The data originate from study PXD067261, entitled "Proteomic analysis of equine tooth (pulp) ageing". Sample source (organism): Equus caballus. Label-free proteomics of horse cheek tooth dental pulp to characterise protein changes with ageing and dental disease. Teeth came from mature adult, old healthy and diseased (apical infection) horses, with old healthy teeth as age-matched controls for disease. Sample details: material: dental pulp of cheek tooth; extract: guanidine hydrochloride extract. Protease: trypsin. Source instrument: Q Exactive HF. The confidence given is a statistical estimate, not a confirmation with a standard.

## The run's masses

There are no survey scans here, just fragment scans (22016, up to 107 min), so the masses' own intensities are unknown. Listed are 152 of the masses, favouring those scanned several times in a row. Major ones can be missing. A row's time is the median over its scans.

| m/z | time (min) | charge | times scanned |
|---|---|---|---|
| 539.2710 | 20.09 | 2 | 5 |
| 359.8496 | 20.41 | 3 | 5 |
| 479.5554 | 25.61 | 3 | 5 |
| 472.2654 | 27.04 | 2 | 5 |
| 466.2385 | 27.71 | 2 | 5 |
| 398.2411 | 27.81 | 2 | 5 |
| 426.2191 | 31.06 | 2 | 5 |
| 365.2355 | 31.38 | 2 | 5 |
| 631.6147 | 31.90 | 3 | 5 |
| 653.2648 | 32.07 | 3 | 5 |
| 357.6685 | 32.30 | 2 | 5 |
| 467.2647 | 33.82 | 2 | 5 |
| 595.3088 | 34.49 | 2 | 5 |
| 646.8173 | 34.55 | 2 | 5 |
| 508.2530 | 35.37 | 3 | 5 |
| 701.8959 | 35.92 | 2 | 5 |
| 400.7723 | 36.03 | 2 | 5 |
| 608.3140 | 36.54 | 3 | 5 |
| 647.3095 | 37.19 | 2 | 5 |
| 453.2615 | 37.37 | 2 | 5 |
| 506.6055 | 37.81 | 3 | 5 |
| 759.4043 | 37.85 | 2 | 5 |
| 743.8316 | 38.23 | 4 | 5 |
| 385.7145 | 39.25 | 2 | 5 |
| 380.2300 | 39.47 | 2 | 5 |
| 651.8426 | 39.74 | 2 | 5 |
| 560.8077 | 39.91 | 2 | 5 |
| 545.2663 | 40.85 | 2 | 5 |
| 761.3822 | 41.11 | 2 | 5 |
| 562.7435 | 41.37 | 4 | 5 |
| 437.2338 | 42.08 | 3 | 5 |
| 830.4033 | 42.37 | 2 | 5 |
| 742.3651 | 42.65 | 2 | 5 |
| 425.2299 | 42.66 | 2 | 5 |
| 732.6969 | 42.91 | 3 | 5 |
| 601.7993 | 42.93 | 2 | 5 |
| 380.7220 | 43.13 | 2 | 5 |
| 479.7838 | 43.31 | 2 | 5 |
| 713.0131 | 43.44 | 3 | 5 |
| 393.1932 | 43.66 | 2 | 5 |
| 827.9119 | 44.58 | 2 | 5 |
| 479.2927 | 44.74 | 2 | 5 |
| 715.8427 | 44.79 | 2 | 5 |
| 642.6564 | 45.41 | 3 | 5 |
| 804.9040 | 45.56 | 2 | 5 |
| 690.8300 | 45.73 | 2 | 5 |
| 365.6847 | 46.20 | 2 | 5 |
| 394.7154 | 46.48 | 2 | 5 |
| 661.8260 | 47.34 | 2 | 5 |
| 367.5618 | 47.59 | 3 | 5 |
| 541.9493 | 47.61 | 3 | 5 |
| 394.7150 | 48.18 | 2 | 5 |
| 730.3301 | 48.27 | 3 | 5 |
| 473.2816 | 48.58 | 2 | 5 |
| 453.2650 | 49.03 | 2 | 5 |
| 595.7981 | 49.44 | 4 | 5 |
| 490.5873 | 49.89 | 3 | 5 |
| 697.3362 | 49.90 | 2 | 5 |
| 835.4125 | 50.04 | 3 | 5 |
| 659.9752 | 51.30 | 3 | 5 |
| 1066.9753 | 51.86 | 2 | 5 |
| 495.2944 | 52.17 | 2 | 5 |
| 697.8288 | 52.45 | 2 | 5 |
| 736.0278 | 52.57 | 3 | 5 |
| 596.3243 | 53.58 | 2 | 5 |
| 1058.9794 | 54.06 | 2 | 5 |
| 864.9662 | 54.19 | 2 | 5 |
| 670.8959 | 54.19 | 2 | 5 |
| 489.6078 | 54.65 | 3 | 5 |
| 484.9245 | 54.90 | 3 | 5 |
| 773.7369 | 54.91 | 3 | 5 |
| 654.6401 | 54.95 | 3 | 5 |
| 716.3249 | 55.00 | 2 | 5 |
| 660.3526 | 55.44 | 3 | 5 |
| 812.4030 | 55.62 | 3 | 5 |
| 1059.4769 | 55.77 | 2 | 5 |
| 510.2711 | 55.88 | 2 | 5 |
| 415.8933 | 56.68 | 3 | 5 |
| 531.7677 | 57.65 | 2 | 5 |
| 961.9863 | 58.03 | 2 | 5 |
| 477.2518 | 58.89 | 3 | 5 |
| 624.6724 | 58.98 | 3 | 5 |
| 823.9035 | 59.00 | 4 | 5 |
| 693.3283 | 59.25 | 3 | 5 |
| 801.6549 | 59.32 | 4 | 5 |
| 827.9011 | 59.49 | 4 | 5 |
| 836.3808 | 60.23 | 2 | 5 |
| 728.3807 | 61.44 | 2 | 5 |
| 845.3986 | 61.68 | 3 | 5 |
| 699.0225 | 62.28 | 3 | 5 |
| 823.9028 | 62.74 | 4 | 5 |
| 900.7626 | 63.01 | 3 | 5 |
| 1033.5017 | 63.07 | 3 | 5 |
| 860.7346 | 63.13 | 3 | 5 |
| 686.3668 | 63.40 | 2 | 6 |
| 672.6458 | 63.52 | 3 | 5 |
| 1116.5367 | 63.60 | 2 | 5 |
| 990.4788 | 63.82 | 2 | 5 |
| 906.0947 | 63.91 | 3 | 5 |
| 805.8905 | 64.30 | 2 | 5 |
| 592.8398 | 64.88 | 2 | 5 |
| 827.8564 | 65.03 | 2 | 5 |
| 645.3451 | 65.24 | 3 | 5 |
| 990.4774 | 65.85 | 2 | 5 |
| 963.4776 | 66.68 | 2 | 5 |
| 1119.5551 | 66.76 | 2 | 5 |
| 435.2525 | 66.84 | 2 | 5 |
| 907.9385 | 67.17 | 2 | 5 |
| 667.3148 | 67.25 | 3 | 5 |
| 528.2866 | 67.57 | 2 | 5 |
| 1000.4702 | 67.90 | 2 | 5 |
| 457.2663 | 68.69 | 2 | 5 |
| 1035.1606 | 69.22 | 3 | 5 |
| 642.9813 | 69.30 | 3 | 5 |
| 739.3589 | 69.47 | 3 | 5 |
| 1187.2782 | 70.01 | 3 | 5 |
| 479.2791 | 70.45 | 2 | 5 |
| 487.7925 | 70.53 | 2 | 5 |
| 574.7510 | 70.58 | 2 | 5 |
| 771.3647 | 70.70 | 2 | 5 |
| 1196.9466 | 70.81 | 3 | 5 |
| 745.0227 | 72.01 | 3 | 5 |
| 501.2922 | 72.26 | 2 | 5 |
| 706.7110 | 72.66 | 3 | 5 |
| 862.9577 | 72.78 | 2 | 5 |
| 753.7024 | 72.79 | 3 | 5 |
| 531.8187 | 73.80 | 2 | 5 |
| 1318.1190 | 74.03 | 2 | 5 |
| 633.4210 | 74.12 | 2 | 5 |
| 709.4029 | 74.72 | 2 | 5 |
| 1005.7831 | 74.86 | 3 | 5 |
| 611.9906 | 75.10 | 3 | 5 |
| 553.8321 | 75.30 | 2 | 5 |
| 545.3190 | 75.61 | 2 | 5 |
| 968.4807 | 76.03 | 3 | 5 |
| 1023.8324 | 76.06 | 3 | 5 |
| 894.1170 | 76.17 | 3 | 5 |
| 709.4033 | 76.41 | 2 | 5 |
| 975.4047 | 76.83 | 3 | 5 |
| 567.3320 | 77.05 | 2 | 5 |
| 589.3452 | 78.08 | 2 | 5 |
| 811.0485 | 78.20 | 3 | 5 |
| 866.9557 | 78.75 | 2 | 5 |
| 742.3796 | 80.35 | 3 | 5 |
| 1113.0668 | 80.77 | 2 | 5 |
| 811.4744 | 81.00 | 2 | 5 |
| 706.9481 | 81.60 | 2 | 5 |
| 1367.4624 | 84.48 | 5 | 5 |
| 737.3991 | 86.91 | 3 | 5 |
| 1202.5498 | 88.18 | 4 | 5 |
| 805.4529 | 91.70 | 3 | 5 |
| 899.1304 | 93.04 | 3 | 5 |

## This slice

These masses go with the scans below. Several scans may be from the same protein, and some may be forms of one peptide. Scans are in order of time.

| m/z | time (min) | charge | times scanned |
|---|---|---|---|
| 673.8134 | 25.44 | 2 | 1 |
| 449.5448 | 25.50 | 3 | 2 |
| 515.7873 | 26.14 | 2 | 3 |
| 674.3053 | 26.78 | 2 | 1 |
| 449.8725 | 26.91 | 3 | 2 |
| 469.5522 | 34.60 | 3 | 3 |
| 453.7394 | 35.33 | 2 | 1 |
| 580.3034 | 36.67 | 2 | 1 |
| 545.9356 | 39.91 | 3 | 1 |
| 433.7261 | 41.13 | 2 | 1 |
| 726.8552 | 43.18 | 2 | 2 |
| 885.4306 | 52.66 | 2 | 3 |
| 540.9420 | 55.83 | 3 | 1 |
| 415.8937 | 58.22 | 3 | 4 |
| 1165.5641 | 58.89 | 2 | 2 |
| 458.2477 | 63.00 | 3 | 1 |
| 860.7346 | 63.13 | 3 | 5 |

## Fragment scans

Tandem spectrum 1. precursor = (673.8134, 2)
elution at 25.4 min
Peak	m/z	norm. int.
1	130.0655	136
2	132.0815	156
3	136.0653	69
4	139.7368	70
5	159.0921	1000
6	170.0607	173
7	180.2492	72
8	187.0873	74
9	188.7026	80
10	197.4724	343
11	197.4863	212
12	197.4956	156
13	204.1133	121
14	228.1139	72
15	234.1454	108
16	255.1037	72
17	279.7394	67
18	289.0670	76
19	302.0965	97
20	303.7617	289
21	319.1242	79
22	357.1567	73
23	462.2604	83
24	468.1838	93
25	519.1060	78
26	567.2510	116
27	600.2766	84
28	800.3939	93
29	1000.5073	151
Candidate sequences:
#1 WC(+57.02)TVSNHEVSK - good
From: Serotransferrin (TF, P27425)
Annotated peaks: 234.1454 -> y2, 462.2604 -> y4, 800.3939 -> y7, 1000.5073 -> y9, 319.1242 -> a2, 468.1838 -> int. SNHE, 159.0921 -> imm. W

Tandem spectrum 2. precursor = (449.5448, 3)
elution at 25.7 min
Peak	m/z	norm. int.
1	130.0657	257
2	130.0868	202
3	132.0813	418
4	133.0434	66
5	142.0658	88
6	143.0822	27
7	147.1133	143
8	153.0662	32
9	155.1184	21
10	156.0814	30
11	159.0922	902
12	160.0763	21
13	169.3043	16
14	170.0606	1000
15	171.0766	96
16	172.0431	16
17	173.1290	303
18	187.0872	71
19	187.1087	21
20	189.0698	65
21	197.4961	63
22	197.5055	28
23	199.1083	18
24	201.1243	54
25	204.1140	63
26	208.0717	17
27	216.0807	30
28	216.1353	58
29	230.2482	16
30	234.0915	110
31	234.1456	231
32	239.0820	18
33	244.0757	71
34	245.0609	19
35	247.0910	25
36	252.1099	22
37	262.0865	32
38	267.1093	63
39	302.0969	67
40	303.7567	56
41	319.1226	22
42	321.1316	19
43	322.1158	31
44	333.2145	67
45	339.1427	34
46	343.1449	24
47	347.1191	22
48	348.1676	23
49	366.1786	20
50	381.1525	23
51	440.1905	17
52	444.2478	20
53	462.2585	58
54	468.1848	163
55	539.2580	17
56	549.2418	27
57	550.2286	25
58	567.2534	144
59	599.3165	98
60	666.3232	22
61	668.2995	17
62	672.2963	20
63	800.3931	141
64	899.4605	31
The same neutral mass as scan 1, at another charge and at about the same time. Shared peaks include scan 1's y2, y4 and y7.
Candidate sequences:
#1 WC(+57.02)TVSNHEVSK - firm
From: Serotransferrin (TF, P27425)
Annotated peaks: 147.1133 -> y1, 234.1456 -> y2, 333.2145 -> y3, 462.2585 -> y4, 599.3165 -> y5, 800.3931 -> y7, 899.4605 -> y8, 347.1191 -> b2, 130.0868 -> y1-NH3, 216.1353 -> y2-H2O, 444.2478 -> y4-H2O, 319.1226 -> a2, 321.1316 -> int. SNH-H2O, 339.1427 -> int. SNH, 348.1676 -> int. HEV-H2O, 366.1786 -> int. HEV, 381.1525 -> int. NHE, 468.1848 -> int. SNHE, 133.0434 -> imm. C(cam), 159.0922 -> imm. W

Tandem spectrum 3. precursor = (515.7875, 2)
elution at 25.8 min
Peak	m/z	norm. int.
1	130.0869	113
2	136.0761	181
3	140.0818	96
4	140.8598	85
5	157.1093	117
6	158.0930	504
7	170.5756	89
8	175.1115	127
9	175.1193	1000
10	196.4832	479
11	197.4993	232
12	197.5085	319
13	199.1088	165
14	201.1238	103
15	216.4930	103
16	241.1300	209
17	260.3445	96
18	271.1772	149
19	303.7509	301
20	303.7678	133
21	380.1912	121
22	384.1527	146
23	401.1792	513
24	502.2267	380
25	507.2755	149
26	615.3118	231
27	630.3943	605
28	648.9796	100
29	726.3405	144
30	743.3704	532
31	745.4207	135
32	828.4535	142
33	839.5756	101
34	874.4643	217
Candidate sequences:
#1 REDTIQLR - firm
From: Lipocalin/cytosolic fatty-acid binding domain-containing protein (LOC100050034, A0A9L0RS75)
Annotated peaks: 175.1193 -> y1, 630.3943 -> y5, 745.4207 -> y6, 874.4643 -> y7, 401.1792 -> b3, 502.2267 -> b4, 615.3118 -> b5, 743.3704 -> b6, 157.1093 -> y1-H2O, 158.0930 -> y1-NH3, 271.1772 -> y2-NH3, 384.1527 -> b3-NH3, 726.3405 -> b6-NH3, 507.2755 -> precursor-NH3 2+

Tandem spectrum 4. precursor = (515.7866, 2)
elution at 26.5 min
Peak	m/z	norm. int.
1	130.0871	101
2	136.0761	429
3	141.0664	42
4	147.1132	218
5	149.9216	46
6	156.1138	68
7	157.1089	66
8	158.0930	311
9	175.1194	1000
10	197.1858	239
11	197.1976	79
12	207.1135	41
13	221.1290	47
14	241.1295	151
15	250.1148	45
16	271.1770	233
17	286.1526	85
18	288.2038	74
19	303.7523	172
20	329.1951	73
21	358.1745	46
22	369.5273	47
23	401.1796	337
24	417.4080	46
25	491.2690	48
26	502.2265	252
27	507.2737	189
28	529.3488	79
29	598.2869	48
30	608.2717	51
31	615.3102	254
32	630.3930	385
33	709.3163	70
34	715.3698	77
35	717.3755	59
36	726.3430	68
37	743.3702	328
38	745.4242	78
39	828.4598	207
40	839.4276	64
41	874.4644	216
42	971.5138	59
The same precursor as scan 3. Shared peaks include scan 3's b3, b4, b5, b6, y1, y5, y6 and y7.
Candidate sequences:
#1 REDTIQLR - firm
From: Lipocalin/cytosolic fatty-acid binding domain-containing protein (LOC100050034, A0A9L0RS75)
Annotated peaks: 175.1194 -> y1, 288.2038 -> y2, 529.3488 -> y4, 630.3930 -> y5, 745.4242 -> y6, 874.4644 -> y7, 286.1526 -> b2, 401.1796 -> b3, 502.2265 -> b4, 615.3102 -> b5, 743.3702 -> b6, 157.1089 -> y1-H2O, 158.0930 -> y1-NH3, 271.1770 -> y2-NH3, 598.2869 -> b5-NH3, 726.3430 -> b6-NH3, 839.4276 -> b7-NH3, 507.2737 -> precursor-NH3 2+

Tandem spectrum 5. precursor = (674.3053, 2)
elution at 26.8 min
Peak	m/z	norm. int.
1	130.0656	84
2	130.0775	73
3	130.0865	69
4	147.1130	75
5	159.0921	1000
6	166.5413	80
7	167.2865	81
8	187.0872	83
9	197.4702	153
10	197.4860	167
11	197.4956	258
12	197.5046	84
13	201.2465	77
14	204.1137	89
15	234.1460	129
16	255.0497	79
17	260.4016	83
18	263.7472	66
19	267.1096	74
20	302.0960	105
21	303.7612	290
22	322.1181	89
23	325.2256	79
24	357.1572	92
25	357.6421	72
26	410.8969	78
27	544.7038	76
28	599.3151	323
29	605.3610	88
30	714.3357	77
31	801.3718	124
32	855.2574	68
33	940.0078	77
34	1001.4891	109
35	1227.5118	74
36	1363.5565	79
Compared with scan 2, the neutral mass is about 0.98 Da heavier. The peaks in common include scan 2's y1, y2 and y5. Shifted by that mass: scan 2's y7 to 801.3718.
Candidate sequences:
#1 WC(+57.02)TVSN(+0.98)HEVSK - firm
From: Serotransferrin (TF, P27425)
Annotated peaks: 147.1130 -> y1, 234.1460 -> y2, 599.3151 -> y5, 714.3357 -> y6, 801.3718 -> y7, 1001.4891 -> y9, 130.0865 -> y1-NH3, 267.1096 -> int. HE, 159.0921 -> imm. W

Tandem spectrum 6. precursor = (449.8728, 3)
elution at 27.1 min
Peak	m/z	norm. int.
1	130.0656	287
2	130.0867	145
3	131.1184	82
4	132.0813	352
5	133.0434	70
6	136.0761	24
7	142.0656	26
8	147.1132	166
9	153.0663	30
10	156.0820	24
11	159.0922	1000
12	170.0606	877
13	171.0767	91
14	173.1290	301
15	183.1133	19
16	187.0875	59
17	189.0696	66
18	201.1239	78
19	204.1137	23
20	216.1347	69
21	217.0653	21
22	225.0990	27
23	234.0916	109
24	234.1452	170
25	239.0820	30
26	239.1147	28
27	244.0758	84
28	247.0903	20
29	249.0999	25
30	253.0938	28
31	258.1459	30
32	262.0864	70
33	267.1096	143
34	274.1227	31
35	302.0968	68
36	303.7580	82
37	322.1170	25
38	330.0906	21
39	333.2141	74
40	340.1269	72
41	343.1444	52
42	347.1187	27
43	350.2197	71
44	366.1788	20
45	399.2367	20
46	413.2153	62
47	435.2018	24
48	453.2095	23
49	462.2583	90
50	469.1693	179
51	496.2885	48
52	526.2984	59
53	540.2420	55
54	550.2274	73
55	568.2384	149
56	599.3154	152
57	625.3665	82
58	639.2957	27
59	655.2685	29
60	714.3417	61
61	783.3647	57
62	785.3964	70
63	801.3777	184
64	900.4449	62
The same neutral mass as scan 5, at another charge and at about the same time. The peaks in common include that scan's y1, y2, y5, y6 and y7.
Candidate sequences:
#1 WC(+57.02)TVSN(+0.98)HEVSK - firm
From: Serotransferrin (TF, P27425)
Annotated peaks: 147.1132 -> y1, 234.1452 -> y2, 333.2141 -> y3, 462.2583 -> y4, 599.3154 -> y5, 714.3417 -> y6, 801.3777 -> y7, 900.4449 -> y8, 347.1187 -> b2, 130.0867 -> y1-NH3, 216.1347 -> y2-H2O, 783.3647 -> y7-H2O, 322.1170 -> int. SN(+0.98)H-H2O, 340.1269 -> int. SN(+0.98)H, 366.1788 -> int. HEV, 453.2095 -> int. HEVS, 469.1693 -> int. SN(+0.98)HE, 133.0434 -> imm. C(cam), 159.0922 -> imm. W

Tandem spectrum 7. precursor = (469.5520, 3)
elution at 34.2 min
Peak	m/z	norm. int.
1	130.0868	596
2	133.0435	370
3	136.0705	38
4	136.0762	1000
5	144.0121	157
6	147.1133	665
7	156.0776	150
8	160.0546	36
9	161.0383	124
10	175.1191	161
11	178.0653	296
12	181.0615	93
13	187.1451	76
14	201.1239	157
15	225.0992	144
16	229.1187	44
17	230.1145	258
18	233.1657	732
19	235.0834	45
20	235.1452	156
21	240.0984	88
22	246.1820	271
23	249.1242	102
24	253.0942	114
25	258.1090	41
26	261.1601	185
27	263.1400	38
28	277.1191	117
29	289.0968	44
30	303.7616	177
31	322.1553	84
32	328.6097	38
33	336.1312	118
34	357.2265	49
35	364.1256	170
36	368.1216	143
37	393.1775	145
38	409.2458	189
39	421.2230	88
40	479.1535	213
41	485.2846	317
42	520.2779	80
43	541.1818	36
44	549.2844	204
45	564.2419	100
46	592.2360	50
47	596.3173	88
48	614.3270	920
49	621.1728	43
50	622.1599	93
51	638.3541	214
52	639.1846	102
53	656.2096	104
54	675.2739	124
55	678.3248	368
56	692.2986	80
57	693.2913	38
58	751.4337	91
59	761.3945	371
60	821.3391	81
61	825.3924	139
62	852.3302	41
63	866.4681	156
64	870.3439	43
Candidate sequences:
#1 C(+57.02)QN(+0.98)HDLTQYVK - good
From: lysozyme (LYZ, F7CU94)
Annotated peaks: 147.1133 -> y1, 246.1820 -> y2, 409.2458 -> y3, 638.3541 -> y5, 751.4337 -> y6, 866.4681 -> y7, 289.0968 -> b2, 541.1818 -> b4, 656.2096 -> b5, 328.6097 -> b5 2+, 870.3439 -> b7, 130.0868 -> y1-NH3, 520.2779 -> y4-NH3, 639.1846 -> b5-NH3, 852.3302 -> b7-H2O, 133.0435 -> a1, 368.1216 -> int. N(+0.98)HD, 393.1775 -> int. TQY, 136.0762 -> imm. Y

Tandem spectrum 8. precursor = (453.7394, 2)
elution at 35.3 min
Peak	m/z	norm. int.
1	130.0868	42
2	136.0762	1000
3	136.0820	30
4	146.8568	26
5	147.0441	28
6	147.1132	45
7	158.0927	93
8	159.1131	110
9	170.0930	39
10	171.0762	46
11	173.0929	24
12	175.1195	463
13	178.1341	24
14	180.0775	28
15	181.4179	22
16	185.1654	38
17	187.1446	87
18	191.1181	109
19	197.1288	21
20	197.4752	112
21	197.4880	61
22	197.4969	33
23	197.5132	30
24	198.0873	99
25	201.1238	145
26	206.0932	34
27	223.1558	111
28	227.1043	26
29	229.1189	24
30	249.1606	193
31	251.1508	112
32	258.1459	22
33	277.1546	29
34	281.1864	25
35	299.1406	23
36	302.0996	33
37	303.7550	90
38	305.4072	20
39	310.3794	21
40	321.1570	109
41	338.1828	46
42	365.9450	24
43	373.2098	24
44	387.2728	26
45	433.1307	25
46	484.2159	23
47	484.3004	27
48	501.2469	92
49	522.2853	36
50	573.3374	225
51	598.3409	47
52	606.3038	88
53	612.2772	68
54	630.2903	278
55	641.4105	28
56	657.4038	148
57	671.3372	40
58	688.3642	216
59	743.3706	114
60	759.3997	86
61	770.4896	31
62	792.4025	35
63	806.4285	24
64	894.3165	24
Candidate sequences:
#1 FADGELVR - good
From: Delta(14)-sterol reductase LBR (LBR, A0A3Q2GWX9)
Annotated peaks: 175.1195 -> y1, 387.2728 -> y3, 573.3374 -> y5, 688.3642 -> y6, 759.3997 -> y7, 158.0927 -> y1-NH3, 671.3372 -> y6-NH3, 191.1181 -> a2, 302.0996 -> int. DGE

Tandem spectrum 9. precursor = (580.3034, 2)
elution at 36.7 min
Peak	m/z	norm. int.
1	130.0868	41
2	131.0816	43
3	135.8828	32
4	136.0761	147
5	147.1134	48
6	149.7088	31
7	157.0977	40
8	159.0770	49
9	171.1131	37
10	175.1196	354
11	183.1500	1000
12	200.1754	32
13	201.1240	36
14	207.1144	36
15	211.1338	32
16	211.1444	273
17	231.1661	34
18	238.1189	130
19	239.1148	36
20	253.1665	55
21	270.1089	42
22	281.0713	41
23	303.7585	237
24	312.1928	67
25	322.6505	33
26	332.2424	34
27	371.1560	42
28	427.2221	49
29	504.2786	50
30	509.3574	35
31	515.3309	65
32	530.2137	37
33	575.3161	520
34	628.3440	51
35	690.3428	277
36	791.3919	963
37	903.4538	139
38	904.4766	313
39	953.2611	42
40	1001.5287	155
Candidate sequences:
#1 ASPITDATLDR - firm
From: Lipocalin/cytosolic fatty-acid binding domain-containing protein (LOC100050034, A0A9L0RS75)
Annotated peaks: 175.1196 -> y1, 504.2786 -> y4, 575.3161 -> y5, 690.3428 -> y6, 791.3919 -> y7, 904.4766 -> y8, 1001.5287 -> y9, 159.0770 -> b2, 238.1189 -> b3-H2O, 131.0816 -> a2, 183.1500 -> int. PI-CO, 211.1444 -> int. PI, 312.1928 -> int. PIT, 427.2221 -> int. PITD

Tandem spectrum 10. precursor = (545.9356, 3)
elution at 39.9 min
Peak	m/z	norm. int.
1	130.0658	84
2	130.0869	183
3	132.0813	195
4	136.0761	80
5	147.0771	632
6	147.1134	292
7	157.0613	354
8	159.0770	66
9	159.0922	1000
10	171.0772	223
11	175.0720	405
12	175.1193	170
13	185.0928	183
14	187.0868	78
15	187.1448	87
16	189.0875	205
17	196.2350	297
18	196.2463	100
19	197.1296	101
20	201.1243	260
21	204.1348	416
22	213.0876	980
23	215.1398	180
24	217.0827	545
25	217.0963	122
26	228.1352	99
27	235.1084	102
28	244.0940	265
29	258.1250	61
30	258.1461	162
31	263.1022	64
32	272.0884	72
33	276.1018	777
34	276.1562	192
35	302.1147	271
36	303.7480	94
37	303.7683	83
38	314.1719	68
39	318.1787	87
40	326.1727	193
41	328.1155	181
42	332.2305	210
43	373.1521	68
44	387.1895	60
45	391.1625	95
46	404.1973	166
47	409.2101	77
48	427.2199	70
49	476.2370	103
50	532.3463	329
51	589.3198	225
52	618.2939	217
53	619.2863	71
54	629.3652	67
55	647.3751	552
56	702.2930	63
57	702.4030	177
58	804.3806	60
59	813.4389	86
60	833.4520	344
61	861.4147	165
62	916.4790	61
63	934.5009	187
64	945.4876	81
Candidate sequences:
#1 SSSDPDLTWN(+0.98)SLKGK - firm
From: Serotransferrin (TF, P27425)
Annotated peaks: 147.1134 -> y1, 204.1348 -> y2, 332.2305 -> y3, 532.3463 -> y5, 647.3751 -> y6, 833.4520 -> y7, 934.5009 -> y8, 175.0720 -> b2, 702.2930 -> b7, 130.0869 -> y1-NH3, 629.3652 -> y6-H2O, 157.0613 -> b2-H2O, 244.0940 -> b3-H2O, 147.0771 -> a2, 326.1727 -> int. PDL, 328.1155 -> int. DPD, 427.2199 -> int. PDLT, 159.0922 -> imm. W

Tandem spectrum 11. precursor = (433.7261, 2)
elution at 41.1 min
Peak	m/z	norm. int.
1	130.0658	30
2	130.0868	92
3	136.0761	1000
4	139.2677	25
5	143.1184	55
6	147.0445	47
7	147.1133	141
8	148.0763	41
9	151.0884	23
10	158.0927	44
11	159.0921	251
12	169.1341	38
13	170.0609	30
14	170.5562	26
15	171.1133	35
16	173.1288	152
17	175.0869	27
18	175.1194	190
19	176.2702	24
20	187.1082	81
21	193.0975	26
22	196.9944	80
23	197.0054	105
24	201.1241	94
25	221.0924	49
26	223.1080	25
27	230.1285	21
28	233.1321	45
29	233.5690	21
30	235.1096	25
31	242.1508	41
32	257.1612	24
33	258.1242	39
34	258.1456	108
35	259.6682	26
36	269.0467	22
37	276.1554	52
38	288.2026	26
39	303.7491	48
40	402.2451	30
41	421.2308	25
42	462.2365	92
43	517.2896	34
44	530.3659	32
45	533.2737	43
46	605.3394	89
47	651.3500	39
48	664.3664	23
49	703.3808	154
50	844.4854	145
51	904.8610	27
Candidate sequences:
#1 YGLAWEK - firm
From: Delta(14)-sterol reductase LBR (LBR, A0A3Q2GWX9)
Annotated peaks: 147.1133 -> y1, 276.1554 -> y2, 462.2365 -> y3, 533.2737 -> y4, 703.3808 -> y6, 221.0924 -> b2, 130.0868 -> y1-NH3, 258.1456 -> y2-H2O, 193.0975 -> a2, 143.1184 -> int. GL-CO, 171.1133 -> int. GL, 230.1285 -> int. AW-CO, 242.1508 -> int. GLA, 258.1242 -> int. AW, 136.0761 -> imm. Y, 159.0921 -> imm. W

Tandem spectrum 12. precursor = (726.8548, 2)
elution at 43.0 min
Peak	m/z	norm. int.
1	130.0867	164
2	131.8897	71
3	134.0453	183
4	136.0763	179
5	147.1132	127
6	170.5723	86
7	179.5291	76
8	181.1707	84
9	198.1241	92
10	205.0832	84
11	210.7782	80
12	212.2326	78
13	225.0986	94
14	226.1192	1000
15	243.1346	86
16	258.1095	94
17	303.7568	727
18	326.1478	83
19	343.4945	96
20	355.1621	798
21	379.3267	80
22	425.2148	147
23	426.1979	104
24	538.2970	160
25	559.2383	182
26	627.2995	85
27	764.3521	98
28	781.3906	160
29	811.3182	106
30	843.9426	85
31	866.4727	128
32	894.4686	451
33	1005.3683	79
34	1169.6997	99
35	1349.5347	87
Candidate sequences:
#1 HSTVLENLPQEAD - firm
From: Serotransferrin (TF, P27425)
Annotated peaks: 134.0453 -> y1, 205.0832 -> y2, 559.2383 -> y5, 225.0986 -> b2, 326.1478 -> b3, 425.2148 -> b4, 538.2970 -> b5, 781.3906 -> b7, 894.4686 -> b8, 764.3521 -> b7-NH3, 866.4727 -> a8, 355.1621 -> int. PQE, 426.1979 -> int. PQEA

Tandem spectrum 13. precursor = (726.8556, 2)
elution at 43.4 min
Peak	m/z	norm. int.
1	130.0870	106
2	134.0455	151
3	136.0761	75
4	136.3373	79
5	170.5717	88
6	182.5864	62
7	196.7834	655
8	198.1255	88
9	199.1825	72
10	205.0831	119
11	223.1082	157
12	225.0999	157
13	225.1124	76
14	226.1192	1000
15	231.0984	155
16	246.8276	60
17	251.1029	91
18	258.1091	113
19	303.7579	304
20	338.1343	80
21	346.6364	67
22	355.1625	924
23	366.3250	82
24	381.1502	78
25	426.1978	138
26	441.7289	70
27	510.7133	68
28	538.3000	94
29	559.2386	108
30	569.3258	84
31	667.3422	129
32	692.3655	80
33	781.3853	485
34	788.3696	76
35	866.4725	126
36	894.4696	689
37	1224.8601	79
Same precursor as scan 12 and at about the same time. Shared peaks include that scan's b2, b5, b7, b8, y1, y2 and y5.
Candidate sequences:
#1 HSTVLENLPQEAD - firm
From: Serotransferrin (TF, P27425)
Annotated peaks: 134.0455 -> y1, 205.0831 -> y2, 559.2386 -> y5, 225.0999 -> b2, 538.3000 -> b5, 667.3422 -> b6, 781.3853 -> b7, 894.4696 -> b8, 866.4725 -> a8, 355.1625 -> int. PQE, 426.1978 -> int. PQEA

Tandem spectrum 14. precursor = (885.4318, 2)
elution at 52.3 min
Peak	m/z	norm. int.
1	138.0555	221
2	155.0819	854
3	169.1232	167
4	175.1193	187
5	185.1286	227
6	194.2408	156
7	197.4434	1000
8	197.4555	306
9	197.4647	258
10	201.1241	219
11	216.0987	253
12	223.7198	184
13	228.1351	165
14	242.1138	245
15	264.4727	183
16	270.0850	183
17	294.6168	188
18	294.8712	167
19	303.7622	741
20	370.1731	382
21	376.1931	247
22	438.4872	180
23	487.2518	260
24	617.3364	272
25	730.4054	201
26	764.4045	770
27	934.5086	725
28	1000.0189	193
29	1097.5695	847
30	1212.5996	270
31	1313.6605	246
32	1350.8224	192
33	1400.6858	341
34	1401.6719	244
Candidate sequences:
#1 PGSQSTDYGIFQINSR - firm
From: lysozyme (LYZ, F7CU94)
Annotated peaks: 175.1193 -> y1, 376.1931 -> y3, 617.3364 -> y5, 764.4045 -> y6, 934.5086 -> y8, 1097.5695 -> y9, 1212.5996 -> y10, 1313.6605 -> y11, 1400.6858 -> y12, 155.0819 -> b2, 242.1138 -> b3, 370.1731 -> b4, 216.0987 -> int. SQ, 228.1351 -> int. IN

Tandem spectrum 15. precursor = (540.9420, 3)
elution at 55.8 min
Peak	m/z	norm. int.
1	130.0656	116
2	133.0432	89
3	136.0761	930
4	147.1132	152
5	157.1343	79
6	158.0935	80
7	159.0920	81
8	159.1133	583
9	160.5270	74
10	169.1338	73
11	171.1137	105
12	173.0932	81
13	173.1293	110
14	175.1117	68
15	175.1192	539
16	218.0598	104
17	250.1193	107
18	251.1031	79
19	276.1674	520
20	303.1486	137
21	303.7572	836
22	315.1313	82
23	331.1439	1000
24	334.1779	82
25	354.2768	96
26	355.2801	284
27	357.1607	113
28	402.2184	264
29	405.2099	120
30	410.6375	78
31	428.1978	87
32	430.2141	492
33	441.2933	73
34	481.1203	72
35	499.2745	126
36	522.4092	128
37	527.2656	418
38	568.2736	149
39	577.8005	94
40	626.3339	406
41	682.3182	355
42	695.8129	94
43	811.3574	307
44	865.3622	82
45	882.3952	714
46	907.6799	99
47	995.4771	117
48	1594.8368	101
Candidate sequences:
#1 C(+57.02)GLVPVLAENYETR - firm
From: Serotransferrin (TF, P27425)
Annotated peaks: 175.1192 -> y1, 276.1674 -> y2, 405.2099 -> y3, 568.2736 -> y4, 682.3182 -> y5, 811.3574 -> y6, 882.3952 -> y7, 995.4771 -> y8, 218.0598 -> b2, 331.1439 -> b3, 430.2141 -> b4, 527.2656 -> b5, 626.3339 -> b6, 158.0935 -> y1-NH3, 865.3622 -> y7-NH3, 133.0432 -> a1, 303.1486 -> a3, 402.2184 -> a4, 499.2745 -> a5, 171.1137 -> int. GL, 315.1313 -> int. AEN, 136.0761 -> imm. Y

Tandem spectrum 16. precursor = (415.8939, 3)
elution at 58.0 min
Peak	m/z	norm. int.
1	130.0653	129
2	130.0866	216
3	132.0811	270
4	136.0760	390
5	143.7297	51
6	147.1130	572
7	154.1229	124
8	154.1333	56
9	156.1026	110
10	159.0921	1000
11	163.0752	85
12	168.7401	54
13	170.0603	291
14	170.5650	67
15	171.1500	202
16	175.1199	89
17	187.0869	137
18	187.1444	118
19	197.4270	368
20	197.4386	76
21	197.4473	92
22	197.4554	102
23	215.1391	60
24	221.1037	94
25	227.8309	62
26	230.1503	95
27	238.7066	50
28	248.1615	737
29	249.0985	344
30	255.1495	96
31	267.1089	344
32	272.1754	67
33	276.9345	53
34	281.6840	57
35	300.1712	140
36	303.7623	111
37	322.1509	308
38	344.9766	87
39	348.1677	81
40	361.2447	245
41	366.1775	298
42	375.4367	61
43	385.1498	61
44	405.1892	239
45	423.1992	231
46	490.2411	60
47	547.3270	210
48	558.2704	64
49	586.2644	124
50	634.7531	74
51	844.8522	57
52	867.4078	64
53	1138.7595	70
Candidate sequences:
#1 EHVGYLWLTK - firm
From: Lipocalin/cytosolic fatty-acid binding domain-containing protein (LOC100050034, A0A9L0RS75)
Annotated peaks: 147.1130 -> y1, 248.1615 -> y2, 361.2447 -> y3, 547.3270 -> y4, 267.1089 -> b2, 366.1775 -> b3, 423.1992 -> b4, 586.2644 -> b5, 130.0866 -> y1-NH3, 230.1503 -> y2-H2O, 249.0985 -> b2-H2O, 348.1677 -> b3-H2O, 405.1892 -> b4-H2O, 867.4078 -> b7-H2O, 558.2704 -> a5, 187.1444 -> int. LT-CO, 215.1391 -> int. LT, 272.1754 -> int. LW-CO, 300.1712 -> int. LW, 136.0760 -> imm. Y, 159.0921 -> imm. W

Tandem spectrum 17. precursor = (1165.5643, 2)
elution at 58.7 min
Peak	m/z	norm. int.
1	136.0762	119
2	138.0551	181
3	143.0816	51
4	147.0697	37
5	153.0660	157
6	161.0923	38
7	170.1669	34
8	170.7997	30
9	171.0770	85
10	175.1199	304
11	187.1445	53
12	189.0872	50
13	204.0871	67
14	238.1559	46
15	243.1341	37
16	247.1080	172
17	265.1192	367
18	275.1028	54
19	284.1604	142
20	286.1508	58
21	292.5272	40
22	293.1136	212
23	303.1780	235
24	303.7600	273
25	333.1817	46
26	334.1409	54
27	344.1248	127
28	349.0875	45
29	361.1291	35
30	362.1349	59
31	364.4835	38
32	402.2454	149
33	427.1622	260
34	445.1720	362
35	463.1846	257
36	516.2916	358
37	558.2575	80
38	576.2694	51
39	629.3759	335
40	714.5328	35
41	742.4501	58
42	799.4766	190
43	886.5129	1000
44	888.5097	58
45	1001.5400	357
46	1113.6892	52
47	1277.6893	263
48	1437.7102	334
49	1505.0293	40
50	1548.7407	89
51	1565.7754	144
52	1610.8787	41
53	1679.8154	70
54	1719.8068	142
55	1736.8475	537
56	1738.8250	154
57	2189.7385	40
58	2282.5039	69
Candidate sequences:
#1 EYSTIGNQC(+57.02)IYDSGILNVQR - firm
From: Lipocalin/cytosolic fatty-acid binding domain-containing protein (LOC100050034, A0A9L0RS75)
Annotated peaks: 175.1199 -> y1, 303.1780 -> y2, 402.2454 -> y3, 516.2916 -> y4, 629.3759 -> y5, 742.4501 -> y6, 799.4766 -> y7, 886.5129 -> y8, 1001.5400 -> y9, 1277.6893 -> y11, 1437.7102 -> y12, 1565.7754 -> y13, 1679.8154 -> y14, 1736.8475 -> y15, 293.1136 -> b2, 286.1508 -> y2-NH3, 1548.7407 -> y13-NH3, 1719.8068 -> y15-NH3, 275.1028 -> b2-H2O, 362.1349 -> b3-H2O, 463.1846 -> b4-H2O, 576.2694 -> b5-H2O, 265.1192 -> a2, 161.0923 -> int. ST-CO, 171.0770 -> int. ST-H2O, 189.0872 -> int. ST, 136.0762 -> imm. Y

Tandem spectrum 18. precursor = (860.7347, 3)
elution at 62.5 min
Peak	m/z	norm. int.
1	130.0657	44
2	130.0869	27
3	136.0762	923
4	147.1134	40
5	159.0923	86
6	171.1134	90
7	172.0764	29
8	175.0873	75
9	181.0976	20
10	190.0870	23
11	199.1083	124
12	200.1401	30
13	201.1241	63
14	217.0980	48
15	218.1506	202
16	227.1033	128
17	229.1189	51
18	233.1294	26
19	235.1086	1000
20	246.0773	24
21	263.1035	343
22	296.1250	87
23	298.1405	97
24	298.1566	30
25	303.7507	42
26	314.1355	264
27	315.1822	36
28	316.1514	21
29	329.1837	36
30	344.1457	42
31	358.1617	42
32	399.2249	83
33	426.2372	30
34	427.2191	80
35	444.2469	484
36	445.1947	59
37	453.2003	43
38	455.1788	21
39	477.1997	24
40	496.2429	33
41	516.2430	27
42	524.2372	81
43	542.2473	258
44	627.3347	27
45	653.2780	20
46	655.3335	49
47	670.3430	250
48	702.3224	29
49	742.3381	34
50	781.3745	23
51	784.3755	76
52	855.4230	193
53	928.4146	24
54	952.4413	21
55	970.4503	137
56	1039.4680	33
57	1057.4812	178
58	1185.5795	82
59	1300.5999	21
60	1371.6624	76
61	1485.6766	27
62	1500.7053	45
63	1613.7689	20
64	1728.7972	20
Candidate sequences: unidentified

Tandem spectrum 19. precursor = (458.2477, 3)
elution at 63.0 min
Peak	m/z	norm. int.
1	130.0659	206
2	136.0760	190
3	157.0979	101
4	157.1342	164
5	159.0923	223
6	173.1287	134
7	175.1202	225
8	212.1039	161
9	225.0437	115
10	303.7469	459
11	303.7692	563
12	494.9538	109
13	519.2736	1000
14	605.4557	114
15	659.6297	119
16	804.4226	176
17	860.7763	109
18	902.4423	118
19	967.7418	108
Candidate sequences:
#1 GVSLPNWVC(+57.02)LAR selected as M+1 - fair
From: lysozyme (LYZ, F7CU94), if the peptide is right
Annotated peaks: 175.1202 -> y1, 519.2736 -> y4, 804.4226 -> y6, 157.0979 -> b2, 159.0923 -> imm. W

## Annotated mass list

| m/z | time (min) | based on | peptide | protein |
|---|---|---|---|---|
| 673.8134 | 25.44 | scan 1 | WC(+57.02)TVSNHEVSK | TF |
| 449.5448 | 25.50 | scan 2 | WC(+57.02)TVSNHEVSK | TF |
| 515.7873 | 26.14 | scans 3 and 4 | REDTIQLR | Lipocalin/cytosolic fatty-acid binding domain-containing protein (A0A9L0RS75) |
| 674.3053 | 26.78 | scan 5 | WC(+57.02)TVSN(+0.98)HEVSK | TF |
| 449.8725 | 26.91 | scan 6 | WC(+57.02)TVSN(+0.98)HEVSK | TF |
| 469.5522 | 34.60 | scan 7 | C(+57.02)QN(+0.98)HDLTQYVK | LYZ |
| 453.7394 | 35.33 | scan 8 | FADGELVR | LBR |
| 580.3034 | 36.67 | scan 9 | ASPITDATLDR | Lipocalin/cytosolic fatty-acid binding domain-containing protein (A0A9L0RS75) |
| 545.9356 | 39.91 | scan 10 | SSSDPDLTWN(+0.98)SLKGK | TF |
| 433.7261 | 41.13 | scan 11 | YGLAWEK | LBR |
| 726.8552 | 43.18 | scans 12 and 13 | HSTVLENLPQEAD | TF |
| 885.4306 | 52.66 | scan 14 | PGSQSTDYGIFQINSR | LYZ |
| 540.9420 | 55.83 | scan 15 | C(+57.02)GLVPVLAENYETR | TF |
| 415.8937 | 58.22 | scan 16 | EHVGYLWLTK | Lipocalin/cytosolic fatty-acid binding domain-containing protein (A0A9L0RS75) |
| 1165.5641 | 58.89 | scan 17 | EYSTIGNQC(+57.02)IYDSGILNVQR | Lipocalin/cytosolic fatty-acid binding domain-containing protein (A0A9L0RS75) |
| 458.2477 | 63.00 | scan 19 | GVSLPNWVC(+57.02)LAR selected as M+1 (uncertain) | LYZ, if the peptide is right |
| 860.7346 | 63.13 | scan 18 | unassigned | - |

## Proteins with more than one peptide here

- Scans 1, 2, 5, 6, 10, 12, 13 and 15: 4 peptides of Serotransferrin (TF, P27425). These scans cover residues 25-35, 228-240, 423-436 and 457-471 of its 706 residues.
- Scans 3, 4, 9, 16 and 17: 4 peptides of Lipocalin/cytosolic fatty-acid binding domain-containing protein (LOC100050034, A0A9L0RS75). These scans cover residues 28-38, 74-101 and 114-123 of its 201 residues.
- Scans 7 and 14: 2 peptides of lysozyme (LYZ, F7CU94). These scans cover residues 65-80 and 134-144 of its 148 residues. Scan 19 may belong here too.
- Scans 8 and 11: 2 peptides of Delta(14)-sterol reductase LBR (LBR, A0A3Q2GWX9). These scans cover residues 6-13 and 597-603 of its 617 residues.